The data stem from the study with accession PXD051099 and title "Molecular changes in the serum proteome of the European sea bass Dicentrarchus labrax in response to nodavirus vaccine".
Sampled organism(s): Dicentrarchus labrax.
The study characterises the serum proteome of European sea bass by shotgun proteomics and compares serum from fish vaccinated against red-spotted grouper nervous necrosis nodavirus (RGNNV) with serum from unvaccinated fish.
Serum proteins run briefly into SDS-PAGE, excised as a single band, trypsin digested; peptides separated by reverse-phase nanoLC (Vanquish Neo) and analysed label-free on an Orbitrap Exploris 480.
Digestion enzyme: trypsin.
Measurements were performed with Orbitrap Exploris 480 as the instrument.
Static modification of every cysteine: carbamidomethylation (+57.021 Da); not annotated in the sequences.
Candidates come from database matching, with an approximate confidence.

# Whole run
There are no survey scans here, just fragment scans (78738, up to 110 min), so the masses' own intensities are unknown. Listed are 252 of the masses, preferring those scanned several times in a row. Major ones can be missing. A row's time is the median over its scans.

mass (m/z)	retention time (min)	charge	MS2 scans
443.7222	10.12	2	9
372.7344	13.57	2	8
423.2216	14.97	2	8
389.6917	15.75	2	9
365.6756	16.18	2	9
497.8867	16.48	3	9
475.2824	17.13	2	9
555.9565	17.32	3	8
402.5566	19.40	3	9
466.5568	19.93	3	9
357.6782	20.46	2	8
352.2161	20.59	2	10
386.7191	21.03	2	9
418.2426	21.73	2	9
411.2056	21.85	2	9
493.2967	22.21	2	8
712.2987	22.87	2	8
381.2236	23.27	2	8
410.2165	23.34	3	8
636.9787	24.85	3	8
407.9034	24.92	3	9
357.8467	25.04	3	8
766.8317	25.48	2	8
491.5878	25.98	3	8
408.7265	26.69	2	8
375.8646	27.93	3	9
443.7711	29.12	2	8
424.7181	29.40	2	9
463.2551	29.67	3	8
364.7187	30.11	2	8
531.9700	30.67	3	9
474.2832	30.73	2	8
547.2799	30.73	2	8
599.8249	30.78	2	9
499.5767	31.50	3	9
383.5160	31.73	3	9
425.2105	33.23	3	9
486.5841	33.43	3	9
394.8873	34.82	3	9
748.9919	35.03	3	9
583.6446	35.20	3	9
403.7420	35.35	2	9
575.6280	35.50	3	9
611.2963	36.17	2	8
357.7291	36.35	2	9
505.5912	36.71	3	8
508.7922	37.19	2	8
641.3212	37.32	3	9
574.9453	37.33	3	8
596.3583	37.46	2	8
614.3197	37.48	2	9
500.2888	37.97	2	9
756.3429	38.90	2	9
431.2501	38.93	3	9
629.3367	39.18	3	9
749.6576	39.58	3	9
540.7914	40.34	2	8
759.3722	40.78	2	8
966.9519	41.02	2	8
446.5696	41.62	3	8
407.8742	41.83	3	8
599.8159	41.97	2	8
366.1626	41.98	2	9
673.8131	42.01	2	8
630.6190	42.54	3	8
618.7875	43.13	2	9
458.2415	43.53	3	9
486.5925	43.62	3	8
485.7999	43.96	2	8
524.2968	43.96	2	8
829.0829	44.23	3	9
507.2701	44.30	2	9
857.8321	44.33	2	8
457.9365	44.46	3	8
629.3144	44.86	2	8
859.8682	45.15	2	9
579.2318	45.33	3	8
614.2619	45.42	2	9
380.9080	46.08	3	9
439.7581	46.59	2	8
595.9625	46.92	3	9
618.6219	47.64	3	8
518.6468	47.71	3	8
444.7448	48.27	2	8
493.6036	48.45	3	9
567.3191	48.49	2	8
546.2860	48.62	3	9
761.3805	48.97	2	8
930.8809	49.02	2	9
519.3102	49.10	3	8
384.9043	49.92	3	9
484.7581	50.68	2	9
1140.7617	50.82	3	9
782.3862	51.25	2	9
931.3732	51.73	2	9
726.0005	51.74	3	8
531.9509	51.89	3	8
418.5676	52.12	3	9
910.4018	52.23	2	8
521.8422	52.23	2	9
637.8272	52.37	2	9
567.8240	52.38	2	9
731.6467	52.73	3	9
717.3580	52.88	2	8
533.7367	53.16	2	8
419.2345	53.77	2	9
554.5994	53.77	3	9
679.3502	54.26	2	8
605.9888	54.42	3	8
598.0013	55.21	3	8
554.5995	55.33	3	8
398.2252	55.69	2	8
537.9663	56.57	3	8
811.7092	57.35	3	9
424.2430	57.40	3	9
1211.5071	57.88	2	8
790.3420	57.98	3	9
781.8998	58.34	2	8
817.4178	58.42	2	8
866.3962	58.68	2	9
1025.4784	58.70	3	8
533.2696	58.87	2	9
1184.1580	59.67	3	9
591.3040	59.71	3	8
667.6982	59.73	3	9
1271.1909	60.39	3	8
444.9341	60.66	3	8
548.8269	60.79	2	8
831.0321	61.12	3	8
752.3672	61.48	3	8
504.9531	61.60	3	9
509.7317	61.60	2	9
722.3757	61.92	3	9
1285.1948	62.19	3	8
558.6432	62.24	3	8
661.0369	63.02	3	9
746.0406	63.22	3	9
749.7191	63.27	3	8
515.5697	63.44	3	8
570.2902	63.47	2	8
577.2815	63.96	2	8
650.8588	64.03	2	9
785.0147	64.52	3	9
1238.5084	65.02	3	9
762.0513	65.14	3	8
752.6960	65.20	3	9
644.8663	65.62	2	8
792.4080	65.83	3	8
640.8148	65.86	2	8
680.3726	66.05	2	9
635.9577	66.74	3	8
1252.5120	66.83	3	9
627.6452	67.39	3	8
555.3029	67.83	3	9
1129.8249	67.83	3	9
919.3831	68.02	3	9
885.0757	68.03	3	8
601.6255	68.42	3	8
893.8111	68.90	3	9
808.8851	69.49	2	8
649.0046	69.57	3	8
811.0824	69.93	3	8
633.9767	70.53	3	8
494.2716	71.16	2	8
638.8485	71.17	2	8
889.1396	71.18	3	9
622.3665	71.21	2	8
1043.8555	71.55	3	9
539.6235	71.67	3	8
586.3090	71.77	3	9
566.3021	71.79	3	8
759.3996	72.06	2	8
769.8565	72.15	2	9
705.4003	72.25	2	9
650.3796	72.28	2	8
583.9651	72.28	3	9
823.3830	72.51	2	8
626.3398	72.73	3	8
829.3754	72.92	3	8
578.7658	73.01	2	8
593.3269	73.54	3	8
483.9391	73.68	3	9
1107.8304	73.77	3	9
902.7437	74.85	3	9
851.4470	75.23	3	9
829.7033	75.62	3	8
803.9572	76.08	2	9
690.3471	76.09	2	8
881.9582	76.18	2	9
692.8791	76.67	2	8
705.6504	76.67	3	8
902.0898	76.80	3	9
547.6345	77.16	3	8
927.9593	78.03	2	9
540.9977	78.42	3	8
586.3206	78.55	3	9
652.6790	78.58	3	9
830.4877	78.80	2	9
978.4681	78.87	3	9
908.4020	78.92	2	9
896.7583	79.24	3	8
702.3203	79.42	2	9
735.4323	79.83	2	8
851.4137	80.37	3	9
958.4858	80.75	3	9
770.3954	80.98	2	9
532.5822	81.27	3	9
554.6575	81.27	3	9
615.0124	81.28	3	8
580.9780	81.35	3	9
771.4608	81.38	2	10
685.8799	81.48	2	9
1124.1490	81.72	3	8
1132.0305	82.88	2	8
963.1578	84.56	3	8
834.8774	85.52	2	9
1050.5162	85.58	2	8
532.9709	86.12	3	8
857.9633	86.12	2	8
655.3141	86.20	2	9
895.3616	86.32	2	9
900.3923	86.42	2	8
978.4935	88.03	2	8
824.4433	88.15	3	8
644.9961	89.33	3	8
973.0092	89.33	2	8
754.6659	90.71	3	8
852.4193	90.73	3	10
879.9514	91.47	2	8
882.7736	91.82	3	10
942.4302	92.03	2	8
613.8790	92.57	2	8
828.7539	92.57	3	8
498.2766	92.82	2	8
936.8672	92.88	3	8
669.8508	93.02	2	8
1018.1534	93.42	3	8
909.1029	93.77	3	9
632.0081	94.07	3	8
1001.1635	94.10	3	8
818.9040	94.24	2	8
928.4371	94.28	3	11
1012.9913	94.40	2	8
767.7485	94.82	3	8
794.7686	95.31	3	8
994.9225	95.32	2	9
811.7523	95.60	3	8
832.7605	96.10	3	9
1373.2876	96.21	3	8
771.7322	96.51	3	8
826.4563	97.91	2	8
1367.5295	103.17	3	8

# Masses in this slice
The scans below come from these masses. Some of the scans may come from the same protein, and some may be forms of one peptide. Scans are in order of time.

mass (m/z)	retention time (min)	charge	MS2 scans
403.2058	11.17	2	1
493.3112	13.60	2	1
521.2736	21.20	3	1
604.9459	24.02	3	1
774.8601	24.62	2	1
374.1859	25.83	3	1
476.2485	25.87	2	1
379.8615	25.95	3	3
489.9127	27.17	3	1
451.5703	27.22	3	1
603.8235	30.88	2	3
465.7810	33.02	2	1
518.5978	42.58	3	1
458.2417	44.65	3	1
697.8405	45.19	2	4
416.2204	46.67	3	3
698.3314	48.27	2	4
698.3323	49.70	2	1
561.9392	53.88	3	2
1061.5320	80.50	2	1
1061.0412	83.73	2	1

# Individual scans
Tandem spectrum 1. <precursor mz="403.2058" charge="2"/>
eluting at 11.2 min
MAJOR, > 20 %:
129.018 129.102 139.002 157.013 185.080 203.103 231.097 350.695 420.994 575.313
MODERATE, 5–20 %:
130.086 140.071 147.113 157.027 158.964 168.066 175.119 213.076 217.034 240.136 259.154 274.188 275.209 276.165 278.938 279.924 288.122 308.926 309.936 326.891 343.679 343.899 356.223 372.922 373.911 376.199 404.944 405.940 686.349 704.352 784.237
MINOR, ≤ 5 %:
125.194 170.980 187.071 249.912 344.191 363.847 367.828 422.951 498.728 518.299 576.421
Ions assigned: 129.10 = y1-H2O | 130.09 = y1-NH3 | 147.11 = y1 | 203.10 = a2 | 231.10 = b2 | 275.21 = y2 | 288.12 = b3 | 343.68 = y6-H2O(2+) | 518.30 = y4 | 575.31 = y5 | 686.35 = y6-H2O | 704.35 = y6
Putative IDs:
1) TEGNEKK (confidence 95%)

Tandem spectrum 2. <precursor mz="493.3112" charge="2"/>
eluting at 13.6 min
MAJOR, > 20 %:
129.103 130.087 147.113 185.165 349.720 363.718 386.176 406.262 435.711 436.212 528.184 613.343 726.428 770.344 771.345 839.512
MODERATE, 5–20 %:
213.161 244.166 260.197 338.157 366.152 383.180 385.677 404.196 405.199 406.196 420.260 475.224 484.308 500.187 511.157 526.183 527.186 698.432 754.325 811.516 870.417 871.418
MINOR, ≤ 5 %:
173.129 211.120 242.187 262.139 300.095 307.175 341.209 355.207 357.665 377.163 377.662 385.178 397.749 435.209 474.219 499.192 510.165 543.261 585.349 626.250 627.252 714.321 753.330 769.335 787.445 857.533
Ions assigned: 129.10 = y1-H2O | 130.09 = y1-NH3 | 147.11 = y1 | 211.12 = b2-NH3 | 242.19 = y2-H2O | 260.20 = y2 | 307.18 = b5(2+) | 355.21 = b6-NH3(2+) | 363.72 = b6(2+) | 420.26 = b7(2+) | 585.35 = a5 | 613.34 = b5 | 698.43 = a6 | 726.43 = b6 | 811.52 = a7 | 839.51 = b7
Putative IDs:
1) ARKQEIIK (confidence 90%)

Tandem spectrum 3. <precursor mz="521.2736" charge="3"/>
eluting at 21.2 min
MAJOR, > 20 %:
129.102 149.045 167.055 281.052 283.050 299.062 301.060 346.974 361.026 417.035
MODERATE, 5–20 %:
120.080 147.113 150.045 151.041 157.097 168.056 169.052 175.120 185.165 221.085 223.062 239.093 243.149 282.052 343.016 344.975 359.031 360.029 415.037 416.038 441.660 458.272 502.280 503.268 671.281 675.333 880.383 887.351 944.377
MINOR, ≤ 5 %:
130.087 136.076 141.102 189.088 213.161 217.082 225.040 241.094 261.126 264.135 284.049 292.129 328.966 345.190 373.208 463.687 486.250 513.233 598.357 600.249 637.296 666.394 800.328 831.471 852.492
Ions assigned: nothing assigned
Putative IDs: none found

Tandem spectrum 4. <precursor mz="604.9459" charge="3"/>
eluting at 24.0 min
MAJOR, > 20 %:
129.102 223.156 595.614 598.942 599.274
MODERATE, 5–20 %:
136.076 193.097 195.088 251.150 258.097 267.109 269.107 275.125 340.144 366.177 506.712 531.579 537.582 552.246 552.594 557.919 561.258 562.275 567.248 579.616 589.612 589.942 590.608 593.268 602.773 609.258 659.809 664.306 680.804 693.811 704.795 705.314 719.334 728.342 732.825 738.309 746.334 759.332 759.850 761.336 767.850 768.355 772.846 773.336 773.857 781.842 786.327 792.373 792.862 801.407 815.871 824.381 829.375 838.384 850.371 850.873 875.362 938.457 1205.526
Ions assigned: nothing assigned
Putative IDs: no reliable match

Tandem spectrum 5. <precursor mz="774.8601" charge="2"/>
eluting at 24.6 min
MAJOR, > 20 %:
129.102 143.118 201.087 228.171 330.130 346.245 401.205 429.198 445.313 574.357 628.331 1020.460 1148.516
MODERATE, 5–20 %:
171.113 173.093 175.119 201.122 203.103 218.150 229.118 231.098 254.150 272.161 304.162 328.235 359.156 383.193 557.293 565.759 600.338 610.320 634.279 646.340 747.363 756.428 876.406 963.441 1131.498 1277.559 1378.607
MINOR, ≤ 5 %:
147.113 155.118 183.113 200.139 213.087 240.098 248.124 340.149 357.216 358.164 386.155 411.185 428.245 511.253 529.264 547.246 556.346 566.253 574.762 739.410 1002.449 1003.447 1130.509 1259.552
Ions assigned: 143.12 = a2 | 171.11 = b2 | 175.12 = y1 | 254.15 = b3-H2O | 272.16 = b3 | 304.16 = y2 | 359.16 = internal TEQ | 383.19 = b4-H2O | 401.21 = b4 | 511.25 = b5-H2O | 529.26 = b5 | 547.25 = y4 | 565.76 = y10-H2O(2+) | 566.25 = y10-NH3(2+) | 574.76 = y10(2+) | 634.28 = y5 | 747.36 = y6 | 876.41 = y7 | 963.44 = y8 | 1002.45 = y9-H2O | 1003.45 = y9-H2O M+1 | 1020.46 = y9 | 1130.51 = y10-H2O | 1131.50 = y10-NH3 | 1148.52 = y10 | 1259.55 = y11-H2O | 1277.56 = y11 | 1378.61 = y12
Putative IDs:
1) AVTEQGSELSNEER (confidence 99%)

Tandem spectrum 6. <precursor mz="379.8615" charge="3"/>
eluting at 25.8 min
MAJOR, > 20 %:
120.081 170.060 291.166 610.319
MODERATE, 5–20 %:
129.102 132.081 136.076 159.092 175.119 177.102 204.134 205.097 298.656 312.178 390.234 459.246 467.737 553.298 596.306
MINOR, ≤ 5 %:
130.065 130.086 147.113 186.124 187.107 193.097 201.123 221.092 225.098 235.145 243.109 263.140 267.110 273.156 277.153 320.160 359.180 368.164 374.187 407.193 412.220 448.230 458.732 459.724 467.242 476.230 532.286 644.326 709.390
Ions assigned: 120.08 = F immonium | 159.09 = W immonium | 175.12 = y1 | 243.11 = internal QN | 298.66 = y4(2+) | 312.18 = y2 | 374.19 = precursor-NH3(3+) | 412.22 = y6(2+) | 459.25 = y3 | 467.74 = y7-NH3(2+) | 596.31 = y4 | 709.39 = y5
Putative IDs:
1) WQNIHFHR (confidence 99%)
Probable co-eluting peptide: FGYVSGK/2 at m/z 379.20, with 147.11 = y1 | 204.13 = y2 | 205.10 = b2 | 291.17 = y3 | 368.16 = b3 | 390.23 = y4 | 553.30 = y5 | 610.32 = y6

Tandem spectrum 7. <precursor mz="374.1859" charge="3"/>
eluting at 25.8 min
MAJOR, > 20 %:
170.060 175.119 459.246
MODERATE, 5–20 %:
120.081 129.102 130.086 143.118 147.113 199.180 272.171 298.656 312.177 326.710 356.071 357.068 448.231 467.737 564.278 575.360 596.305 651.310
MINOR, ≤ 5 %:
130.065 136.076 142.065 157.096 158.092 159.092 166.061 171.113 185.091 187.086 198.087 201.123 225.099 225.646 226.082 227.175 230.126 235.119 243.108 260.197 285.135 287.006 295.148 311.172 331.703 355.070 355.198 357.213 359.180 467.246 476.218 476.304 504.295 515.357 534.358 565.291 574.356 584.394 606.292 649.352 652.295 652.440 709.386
Against scan 6, this peptide measures about 17.03 Da lighter. The peaks in common include that scan's y1, y2, y3, y4, y4(2+) and y5.
Ions assigned: 120.08 = F immonium | 158.09 = y1-NH3 | 159.09 = W immonium | 175.12 = y1 | 230.13 = y3(2+) | 295.15 = y2-NH3 | 298.66 = y4(2+) | 312.18 = y2 | 355.20 = y5(2+) | 459.25 = y3 | 467.74 = y7(2+) | 596.31 = y4 | 709.39 = y5
Putative IDs:
1) WQN[-17.0265]IHFHR (confidence 55%)
2) WQ[-17.0265]NIHFHR (confidence 15%)
The site of the modification is ambiguous.

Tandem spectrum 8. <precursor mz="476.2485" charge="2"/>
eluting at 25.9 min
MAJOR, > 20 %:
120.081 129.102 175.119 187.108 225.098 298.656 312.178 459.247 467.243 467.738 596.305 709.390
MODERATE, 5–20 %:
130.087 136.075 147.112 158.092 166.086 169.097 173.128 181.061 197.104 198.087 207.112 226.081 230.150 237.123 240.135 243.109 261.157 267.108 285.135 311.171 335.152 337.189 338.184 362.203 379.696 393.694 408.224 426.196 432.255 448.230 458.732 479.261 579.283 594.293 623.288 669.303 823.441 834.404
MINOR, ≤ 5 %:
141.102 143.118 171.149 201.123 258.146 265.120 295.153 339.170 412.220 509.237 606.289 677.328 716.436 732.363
Compared with scan 6, this peptide measures about 186.08 Da lighter. Shared peaks include scan 6's y1, y2, y3, y4, y4(2+), y5 and y6(2+).
Ions assigned: 120.08 = F immonium | 158.09 = y1-NH3 | 175.12 = y1 | 225.10 = b2-H2O | 226.08 = b2-NH3 | 243.11 = b2 | 285.14 = internal HF | 295.15 = y2-NH3 | 298.66 = y4(2+) | 312.18 = y2 | 338.18 = b3-H2O | 339.17 = b3-NH3 | 412.22 = y6(2+) | 459.25 = y3 | 467.24 = precursor-H2O(2+) | 467.74 = precursor-NH3(2+) | 579.28 = y4-NH3 | 596.31 = y4 | 623.29 = b5-NH3 | 709.39 = y5
Putative IDs:
1) QNIHFHR (confidence 99%)

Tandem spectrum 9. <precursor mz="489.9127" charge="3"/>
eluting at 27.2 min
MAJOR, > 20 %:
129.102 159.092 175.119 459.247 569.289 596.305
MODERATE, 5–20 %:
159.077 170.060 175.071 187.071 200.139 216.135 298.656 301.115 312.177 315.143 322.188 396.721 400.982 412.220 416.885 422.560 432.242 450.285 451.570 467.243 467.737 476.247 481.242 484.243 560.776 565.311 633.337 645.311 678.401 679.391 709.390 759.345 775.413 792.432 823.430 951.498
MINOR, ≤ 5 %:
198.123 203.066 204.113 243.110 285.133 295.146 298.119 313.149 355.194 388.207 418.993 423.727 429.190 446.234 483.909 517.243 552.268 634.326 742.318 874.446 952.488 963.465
Against scan 6, this peptide measures about 330.15 Da heavier. Recurring here: scan 6's y1, y2, y3, y4, y4(2+), y5 and y6(2+).
Ions assigned: 159.09 = W immonium | 175.07 = a2 | 175.12 = y1 | 198.12 = internal SK-H2O | 203.07 = b2 | 216.14 = internal SK | 243.11 = internal QN | 285.13 = internal HF | 298.66 = y4(2+) | 312.18 = y2 | 313.15 = b3-H2O | 315.14 = internal WQ | 412.22 = y6(2+) | 422.56 = y9(3+) | 429.19 = internal WQN | 451.57 = y10(3+) | 459.25 = y3 | 467.74 = y7-NH3(2+) | 476.25 = y7(2+) | 483.91 = precursor-H2O(3+) | 517.24 = b4 | 560.78 = y8-NH3(2+) | 569.29 = y8(2+) | 596.31 = y4 | 633.34 = y9(2+) | 709.39 = y5 | 742.32 = b6-NH3 | 759.35 = b6 | 823.43 = y6 | 951.50 = y7
Putative IDs:
1) DSKWQNIHFHR (confidence 99%)
Probable co-eluting peptide: DANLDKFR/2 at m/z 489.75, with 187.07 = b2 | 301.12 = b3 | 322.19 = y2 | 450.29 = y3 | 565.31 = y4 | 792.43 = y6

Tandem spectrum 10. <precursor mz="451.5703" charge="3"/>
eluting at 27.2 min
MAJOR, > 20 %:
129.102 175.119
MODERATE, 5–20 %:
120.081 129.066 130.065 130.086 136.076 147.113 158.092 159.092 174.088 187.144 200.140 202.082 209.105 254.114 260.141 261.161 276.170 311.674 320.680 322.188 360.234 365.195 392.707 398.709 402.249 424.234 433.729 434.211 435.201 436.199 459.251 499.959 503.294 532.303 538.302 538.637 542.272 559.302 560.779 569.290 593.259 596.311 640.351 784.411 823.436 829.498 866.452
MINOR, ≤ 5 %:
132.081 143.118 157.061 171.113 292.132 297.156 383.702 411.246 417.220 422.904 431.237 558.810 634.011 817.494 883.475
Against scan 9, the neutral mass is about 115.03 Da lighter. The peaks in common include scan 9's y1, y3, y4, y6 and y8(2+).
Ions assigned: 120.08 = F immonium | 158.09 = y1-NH3 | 159.09 = W immonium | 175.12 = y1 | 365.20 = internal NIH | 459.25 = y3 | 542.27 = internal WQNI | 560.78 = y8-NH3(2+) | 569.29 = y8(2+) | 596.31 = y4 | 823.44 = y6
Putative IDs:
1) SKWQNIHFHR (confidence 98%)

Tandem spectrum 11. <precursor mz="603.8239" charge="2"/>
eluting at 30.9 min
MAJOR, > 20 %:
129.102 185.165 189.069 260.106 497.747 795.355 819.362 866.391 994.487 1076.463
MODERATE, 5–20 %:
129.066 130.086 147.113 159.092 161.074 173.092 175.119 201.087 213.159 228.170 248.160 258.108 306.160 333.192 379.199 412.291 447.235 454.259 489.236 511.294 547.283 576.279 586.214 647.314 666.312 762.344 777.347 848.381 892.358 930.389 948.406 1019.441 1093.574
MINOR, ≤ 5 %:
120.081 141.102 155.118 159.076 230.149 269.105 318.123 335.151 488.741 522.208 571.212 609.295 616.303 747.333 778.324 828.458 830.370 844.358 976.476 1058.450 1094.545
Ions assigned: nothing assigned
Putative IDs: unknown
Seems to contain ions of: MGAEGDAENWK/2 at m/z 604.26, with 147.11 = y1 | 189.07 = b2 | 260.11 = b3 | 333.19 = y2 | 447.24 = y3 | 576.28 = y4 | 647.31 = y5 | 762.34 = y6 | 819.36 = y7 | 948.41 = y8 | 1019.44 = y9 | 1076.46 = y10

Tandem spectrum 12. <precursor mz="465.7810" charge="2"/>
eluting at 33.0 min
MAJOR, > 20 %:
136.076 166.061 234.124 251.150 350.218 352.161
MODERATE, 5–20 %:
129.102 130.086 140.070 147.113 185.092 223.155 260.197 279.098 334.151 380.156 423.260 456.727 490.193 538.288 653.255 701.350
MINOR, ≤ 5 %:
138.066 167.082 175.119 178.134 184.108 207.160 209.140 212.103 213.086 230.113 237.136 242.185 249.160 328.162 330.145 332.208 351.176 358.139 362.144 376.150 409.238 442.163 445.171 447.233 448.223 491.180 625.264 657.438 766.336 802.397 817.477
Ions assigned: nothing assigned
Putative IDs: no confident match

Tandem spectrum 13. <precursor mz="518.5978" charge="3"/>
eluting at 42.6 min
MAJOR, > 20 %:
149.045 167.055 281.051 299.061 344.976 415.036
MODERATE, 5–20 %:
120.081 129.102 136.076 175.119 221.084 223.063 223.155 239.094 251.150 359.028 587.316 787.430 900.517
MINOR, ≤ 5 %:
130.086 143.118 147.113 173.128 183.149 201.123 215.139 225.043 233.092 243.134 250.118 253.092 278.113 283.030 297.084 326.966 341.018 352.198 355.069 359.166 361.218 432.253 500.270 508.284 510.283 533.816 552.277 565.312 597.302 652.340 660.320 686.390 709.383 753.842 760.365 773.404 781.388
Ions assigned: 120.08 = F immonium | 173.13 = a2 | 175.12 = y1 | 201.12 = b2 | 361.22 = y3 | 508.28 = y4 | 565.31 = y5 | 652.34 = y6 | 660.32 = b6 | 773.40 = b7 | 781.39 = y7
Putative IDs:
1) SLEKSDIESGFSVR (confidence 90%)

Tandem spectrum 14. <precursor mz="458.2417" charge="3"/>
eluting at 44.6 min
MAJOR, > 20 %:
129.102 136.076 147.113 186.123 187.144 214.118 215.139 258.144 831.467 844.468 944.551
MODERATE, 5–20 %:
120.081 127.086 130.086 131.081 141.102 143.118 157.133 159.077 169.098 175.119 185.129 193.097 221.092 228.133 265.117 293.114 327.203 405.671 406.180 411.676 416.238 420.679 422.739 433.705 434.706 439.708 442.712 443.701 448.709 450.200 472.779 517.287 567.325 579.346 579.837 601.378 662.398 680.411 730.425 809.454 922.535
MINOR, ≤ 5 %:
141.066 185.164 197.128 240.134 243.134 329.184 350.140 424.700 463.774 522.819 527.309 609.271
Ions assigned: 143.12 = a2 | 175.12 = y1 | 422.74 = y7(2+) | 601.38 = y5 | 730.43 = y6 | 844.47 = y7
Putative IDs:
1) GLQTENEGLKQR (confidence 40%)

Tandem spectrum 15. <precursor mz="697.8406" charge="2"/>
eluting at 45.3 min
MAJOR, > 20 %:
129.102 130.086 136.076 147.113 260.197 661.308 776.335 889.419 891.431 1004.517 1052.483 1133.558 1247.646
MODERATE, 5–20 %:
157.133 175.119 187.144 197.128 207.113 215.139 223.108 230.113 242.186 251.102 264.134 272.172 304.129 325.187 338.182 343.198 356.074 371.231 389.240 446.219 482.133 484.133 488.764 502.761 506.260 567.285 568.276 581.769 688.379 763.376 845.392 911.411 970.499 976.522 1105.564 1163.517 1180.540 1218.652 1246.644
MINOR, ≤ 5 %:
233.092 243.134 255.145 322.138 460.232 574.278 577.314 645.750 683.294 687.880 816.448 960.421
Ions assigned: 136.08 = Y immonium | 175.12 = y1 | 187.14 = a2 | 197.13 = b2-H2O | 215.14 = b2 | 255.15 = y2-NH3 | 272.17 = y2 | 325.19 = b3-H2O | 343.20 = b3 | 460.23 = y4 | 506.26 = b4 | 574.28 = y5 | 581.77 = y10-H2O(2+) | 661.31 = y6 | 776.34 = y7 | 889.42 = y8 | 1052.48 = y9 | 1163.52 = y10-NH3 | 1180.54 = y10
Putative IDs:
1) LTQYIDSNGMPR (confidence 99%)

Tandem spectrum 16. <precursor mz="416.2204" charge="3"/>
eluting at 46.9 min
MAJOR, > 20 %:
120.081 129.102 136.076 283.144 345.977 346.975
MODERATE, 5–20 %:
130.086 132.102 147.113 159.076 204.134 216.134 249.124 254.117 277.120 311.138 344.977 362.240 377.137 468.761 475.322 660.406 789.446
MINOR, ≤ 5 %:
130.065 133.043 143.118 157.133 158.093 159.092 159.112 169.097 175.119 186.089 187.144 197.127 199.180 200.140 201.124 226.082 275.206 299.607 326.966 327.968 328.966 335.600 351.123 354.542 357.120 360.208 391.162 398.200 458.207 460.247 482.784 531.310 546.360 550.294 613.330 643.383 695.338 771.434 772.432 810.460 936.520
Ions assigned: 120.08 = F immonium | 129.10 = y1-H2O | 130.09 = y1-NH3 | 136.08 = Y immonium | 147.11 = y1 | 158.09 = internal NA-CO | 186.09 = internal NA | 201.12 = internal LS | 216.13 = internal SK | 249.12 = internal FE-CO | 275.21 = y2 | 277.12 = internal FE | 283.14 = a2 | 311.14 = b2 | 362.24 = y3 | 391.16 = internal FEN | 458.21 = b3 | 460.25 = y8-NH3(2+) | 468.76 = y8(2+) | 475.32 = y4 | 546.36 = y5 | 550.29 = y9(2+) | 643.38 = y6-NH3 | 660.41 = y6 | 771.43 = y7-H2O | 789.45 = y7 | 936.52 = y8
Putative IDs:
1) FYFENALSKK (confidence 99%)

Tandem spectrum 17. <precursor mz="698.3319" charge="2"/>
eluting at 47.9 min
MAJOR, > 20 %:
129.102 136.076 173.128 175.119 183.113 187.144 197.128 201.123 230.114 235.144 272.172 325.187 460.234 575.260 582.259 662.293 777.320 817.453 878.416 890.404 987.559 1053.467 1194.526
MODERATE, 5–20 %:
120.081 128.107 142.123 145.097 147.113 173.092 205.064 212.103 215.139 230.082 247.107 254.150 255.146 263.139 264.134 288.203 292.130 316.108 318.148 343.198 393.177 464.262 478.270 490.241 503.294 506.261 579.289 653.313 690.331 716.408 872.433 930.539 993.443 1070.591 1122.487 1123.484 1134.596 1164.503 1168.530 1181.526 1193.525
Relative to scan 15, this peptide measures about 0.98 Da heavier. Recurring here: that scan's b2, b3, b4, y1, y2 and y4. Shifted by that mass: that scan's y5 to 575.26, y6 to 662.29, y7 to 777.32, y8 to 890.40, y9 to 1053.47.
Ions assigned: 136.08 = Y immonium | 175.12 = y1 | 187.14 = a2 | 197.13 = b2-H2O | 212.10 = internal TQ-H2O | 215.14 = b2 | 230.11 = internal TQ | 255.15 = y2-NH3 | 264.13 = internal QY-CO | 272.17 = y2 | 292.13 = internal QY | 325.19 = b3-H2O | 343.20 = b3 | 393.18 = internal TQY | 460.23 = y4 | 478.27 = a4 | 506.26 = b4 | 575.26 = y5 | 582.26 = y10-H2O(2+) | 662.29 = y6 | 777.32 = y7 | 890.40 = y8 | 1053.47 = y9 | 1164.50 = y10-NH3 | 1181.53 = y10
Putative IDs:
1) LTQYIDSN[+0.9840]GMPR (confidence 99%)

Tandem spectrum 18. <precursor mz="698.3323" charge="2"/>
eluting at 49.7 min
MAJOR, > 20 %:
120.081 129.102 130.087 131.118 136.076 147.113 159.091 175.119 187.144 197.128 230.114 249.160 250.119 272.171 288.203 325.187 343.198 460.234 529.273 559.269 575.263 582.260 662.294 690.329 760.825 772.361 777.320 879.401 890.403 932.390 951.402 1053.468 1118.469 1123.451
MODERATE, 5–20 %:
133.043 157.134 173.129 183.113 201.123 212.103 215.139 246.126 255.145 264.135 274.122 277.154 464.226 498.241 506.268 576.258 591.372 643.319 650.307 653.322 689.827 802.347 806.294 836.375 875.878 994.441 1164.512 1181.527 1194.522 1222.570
Same precursor as scan 17, but 2 min later. The peaks in common include scan 17's y2, y4, y5, y6, y7, y8, y9 and y10.
Ions assigned: 136.08 = Y immonium | 175.12 = y1 | 187.14 = a2 | 197.13 = b2-H2O | 212.10 = internal TQ-H2O | 215.14 = b2 | 230.11 = internal TQ | 249.16 = internal YI-CO | 255.15 = y2-NH3 | 272.17 = y2 | 277.15 = internal YI | 325.19 = b3-H2O | 343.20 = b3 | 460.23 = y4 | 575.26 = y5 | 582.26 = y10-H2O(2+) | 662.29 = y6 | 777.32 = y7 | 890.40 = y8 | 1053.47 = y9 | 1181.53 = y10
Putative IDs:
1) LTQYIDSN[+0.9840]GMPR (confidence 99%)

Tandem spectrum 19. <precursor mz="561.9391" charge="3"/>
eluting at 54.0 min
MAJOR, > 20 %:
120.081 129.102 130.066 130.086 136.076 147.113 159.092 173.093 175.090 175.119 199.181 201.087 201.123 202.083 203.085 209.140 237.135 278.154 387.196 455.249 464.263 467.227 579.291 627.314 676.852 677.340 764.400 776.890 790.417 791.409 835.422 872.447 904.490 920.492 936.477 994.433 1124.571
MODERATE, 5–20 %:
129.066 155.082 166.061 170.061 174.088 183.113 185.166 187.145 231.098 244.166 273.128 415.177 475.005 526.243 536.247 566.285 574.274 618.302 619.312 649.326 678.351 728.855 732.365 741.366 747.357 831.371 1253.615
Ions assigned: nothing assigned
Putative IDs: unidentified

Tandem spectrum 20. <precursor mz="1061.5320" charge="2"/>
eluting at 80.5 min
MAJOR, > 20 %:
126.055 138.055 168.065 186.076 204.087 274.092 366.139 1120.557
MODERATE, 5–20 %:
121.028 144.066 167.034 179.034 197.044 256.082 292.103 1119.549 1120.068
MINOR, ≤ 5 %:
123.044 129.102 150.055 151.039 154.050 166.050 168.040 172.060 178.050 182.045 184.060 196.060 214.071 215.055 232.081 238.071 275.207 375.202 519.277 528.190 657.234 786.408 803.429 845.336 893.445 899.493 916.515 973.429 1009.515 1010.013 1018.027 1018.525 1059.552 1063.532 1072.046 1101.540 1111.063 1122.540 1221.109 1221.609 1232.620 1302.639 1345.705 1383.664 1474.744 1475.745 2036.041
Ions assigned: nothing assigned
Putative IDs: no peptide assigned

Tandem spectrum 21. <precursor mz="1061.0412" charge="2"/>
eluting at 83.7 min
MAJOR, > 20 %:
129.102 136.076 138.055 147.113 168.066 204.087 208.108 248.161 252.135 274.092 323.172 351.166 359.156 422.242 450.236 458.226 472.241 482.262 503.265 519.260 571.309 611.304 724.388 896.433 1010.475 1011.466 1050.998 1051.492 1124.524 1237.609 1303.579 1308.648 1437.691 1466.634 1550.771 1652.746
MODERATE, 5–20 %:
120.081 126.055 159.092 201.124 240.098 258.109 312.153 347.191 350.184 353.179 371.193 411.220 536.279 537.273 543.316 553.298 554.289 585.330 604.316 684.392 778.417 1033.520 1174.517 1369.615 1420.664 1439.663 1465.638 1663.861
Ions assigned: 129.10 = y1-H2O | 136.08 = Y immonium | 147.11 = y1 | 201.12 = b2 | 248.16 = y2 | 312.15 = b3-H2O | 359.16 = internal TEQ | 371.19 = internal EQL | 411.22 = y3 | 458.23 = b4 | 472.24 = internal TEQL | 482.26 = y4 | 543.32 = a5 | 553.30 = b5-H2O | 571.31 = b5 | 611.30 = y5 | 684.39 = b6 | 724.39 = y6 | 896.43 = y8 | 1010.48 = y9 | 1124.52 = y10 | 1237.61 = y11 | 1308.65 = y12 | 1420.66 = y13-NH3 | 1437.69 = y13 | 1550.77 = y14 | 1663.86 = y15
Putative IDs:
1) VTEQLIEAINNGDLEAYTK (confidence 99%)

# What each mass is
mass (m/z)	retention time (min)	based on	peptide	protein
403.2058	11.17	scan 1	TEGNEKK	ywhaba
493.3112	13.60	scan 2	ARKQEIIK	camk2d1
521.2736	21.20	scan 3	no label	-
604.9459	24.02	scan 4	no label	-
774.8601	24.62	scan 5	AVTEQGSELSNEER	ywhaba
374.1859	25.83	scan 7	WQN[-17.0265]IHFHR (uncertain)	camk2d1, if the peptide is right
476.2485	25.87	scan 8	QNIHFHR	camk2d1
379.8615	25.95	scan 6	WQNIHFHR	camk2d1
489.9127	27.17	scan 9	DSKWQNIHFHR	camk2d1
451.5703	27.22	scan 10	SKWQNIHFHR	camk2d1
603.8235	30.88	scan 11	no label	-
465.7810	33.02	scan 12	no label	-
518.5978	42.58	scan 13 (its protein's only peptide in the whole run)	SLEKSDIESGFSVR	Retinoic acid receptor responder protein 2 (E6ZJ76) (rests on one peptide)
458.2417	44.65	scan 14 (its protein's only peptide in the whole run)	GLQTENEGLKQR (only a guess)	rpgrip1l, if the peptide is right (rests on one peptide)
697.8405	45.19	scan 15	LTQYIDSNGMPR	camk2d1
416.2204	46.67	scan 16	FYFENALSKK	camk2d1
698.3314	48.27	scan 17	LTQYIDSN[+0.9840]GMPR	camk2d1
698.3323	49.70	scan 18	LTQYIDSN[+0.9840]GMPR	camk2d1
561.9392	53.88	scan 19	no label	-
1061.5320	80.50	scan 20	no label	-
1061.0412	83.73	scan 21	VTEQLIEAINNGDLEAYTK	camk2d1

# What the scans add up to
- Scans 1 and 5: 2 peptides of Tyrosine 3-monooxygenase/tryptophan 5-monooxygenase activation protein, beta polypeptide a (ywhaba, A0A8P4GHV7). These scans cover residues 28-41 and 69-75 of its 252 residues.
- Scans 2, 6, 8, 9, 10, 15, 16, 17, 18 and 21: 8 peptides of calcium/calmodulin-dependent protein kinase (camk2d1, A0A8C4HNH2). These scans cover residues 372-398, 424-433, 460-471 and 485-495 of its 528 residues. Scan 7 may belong here too.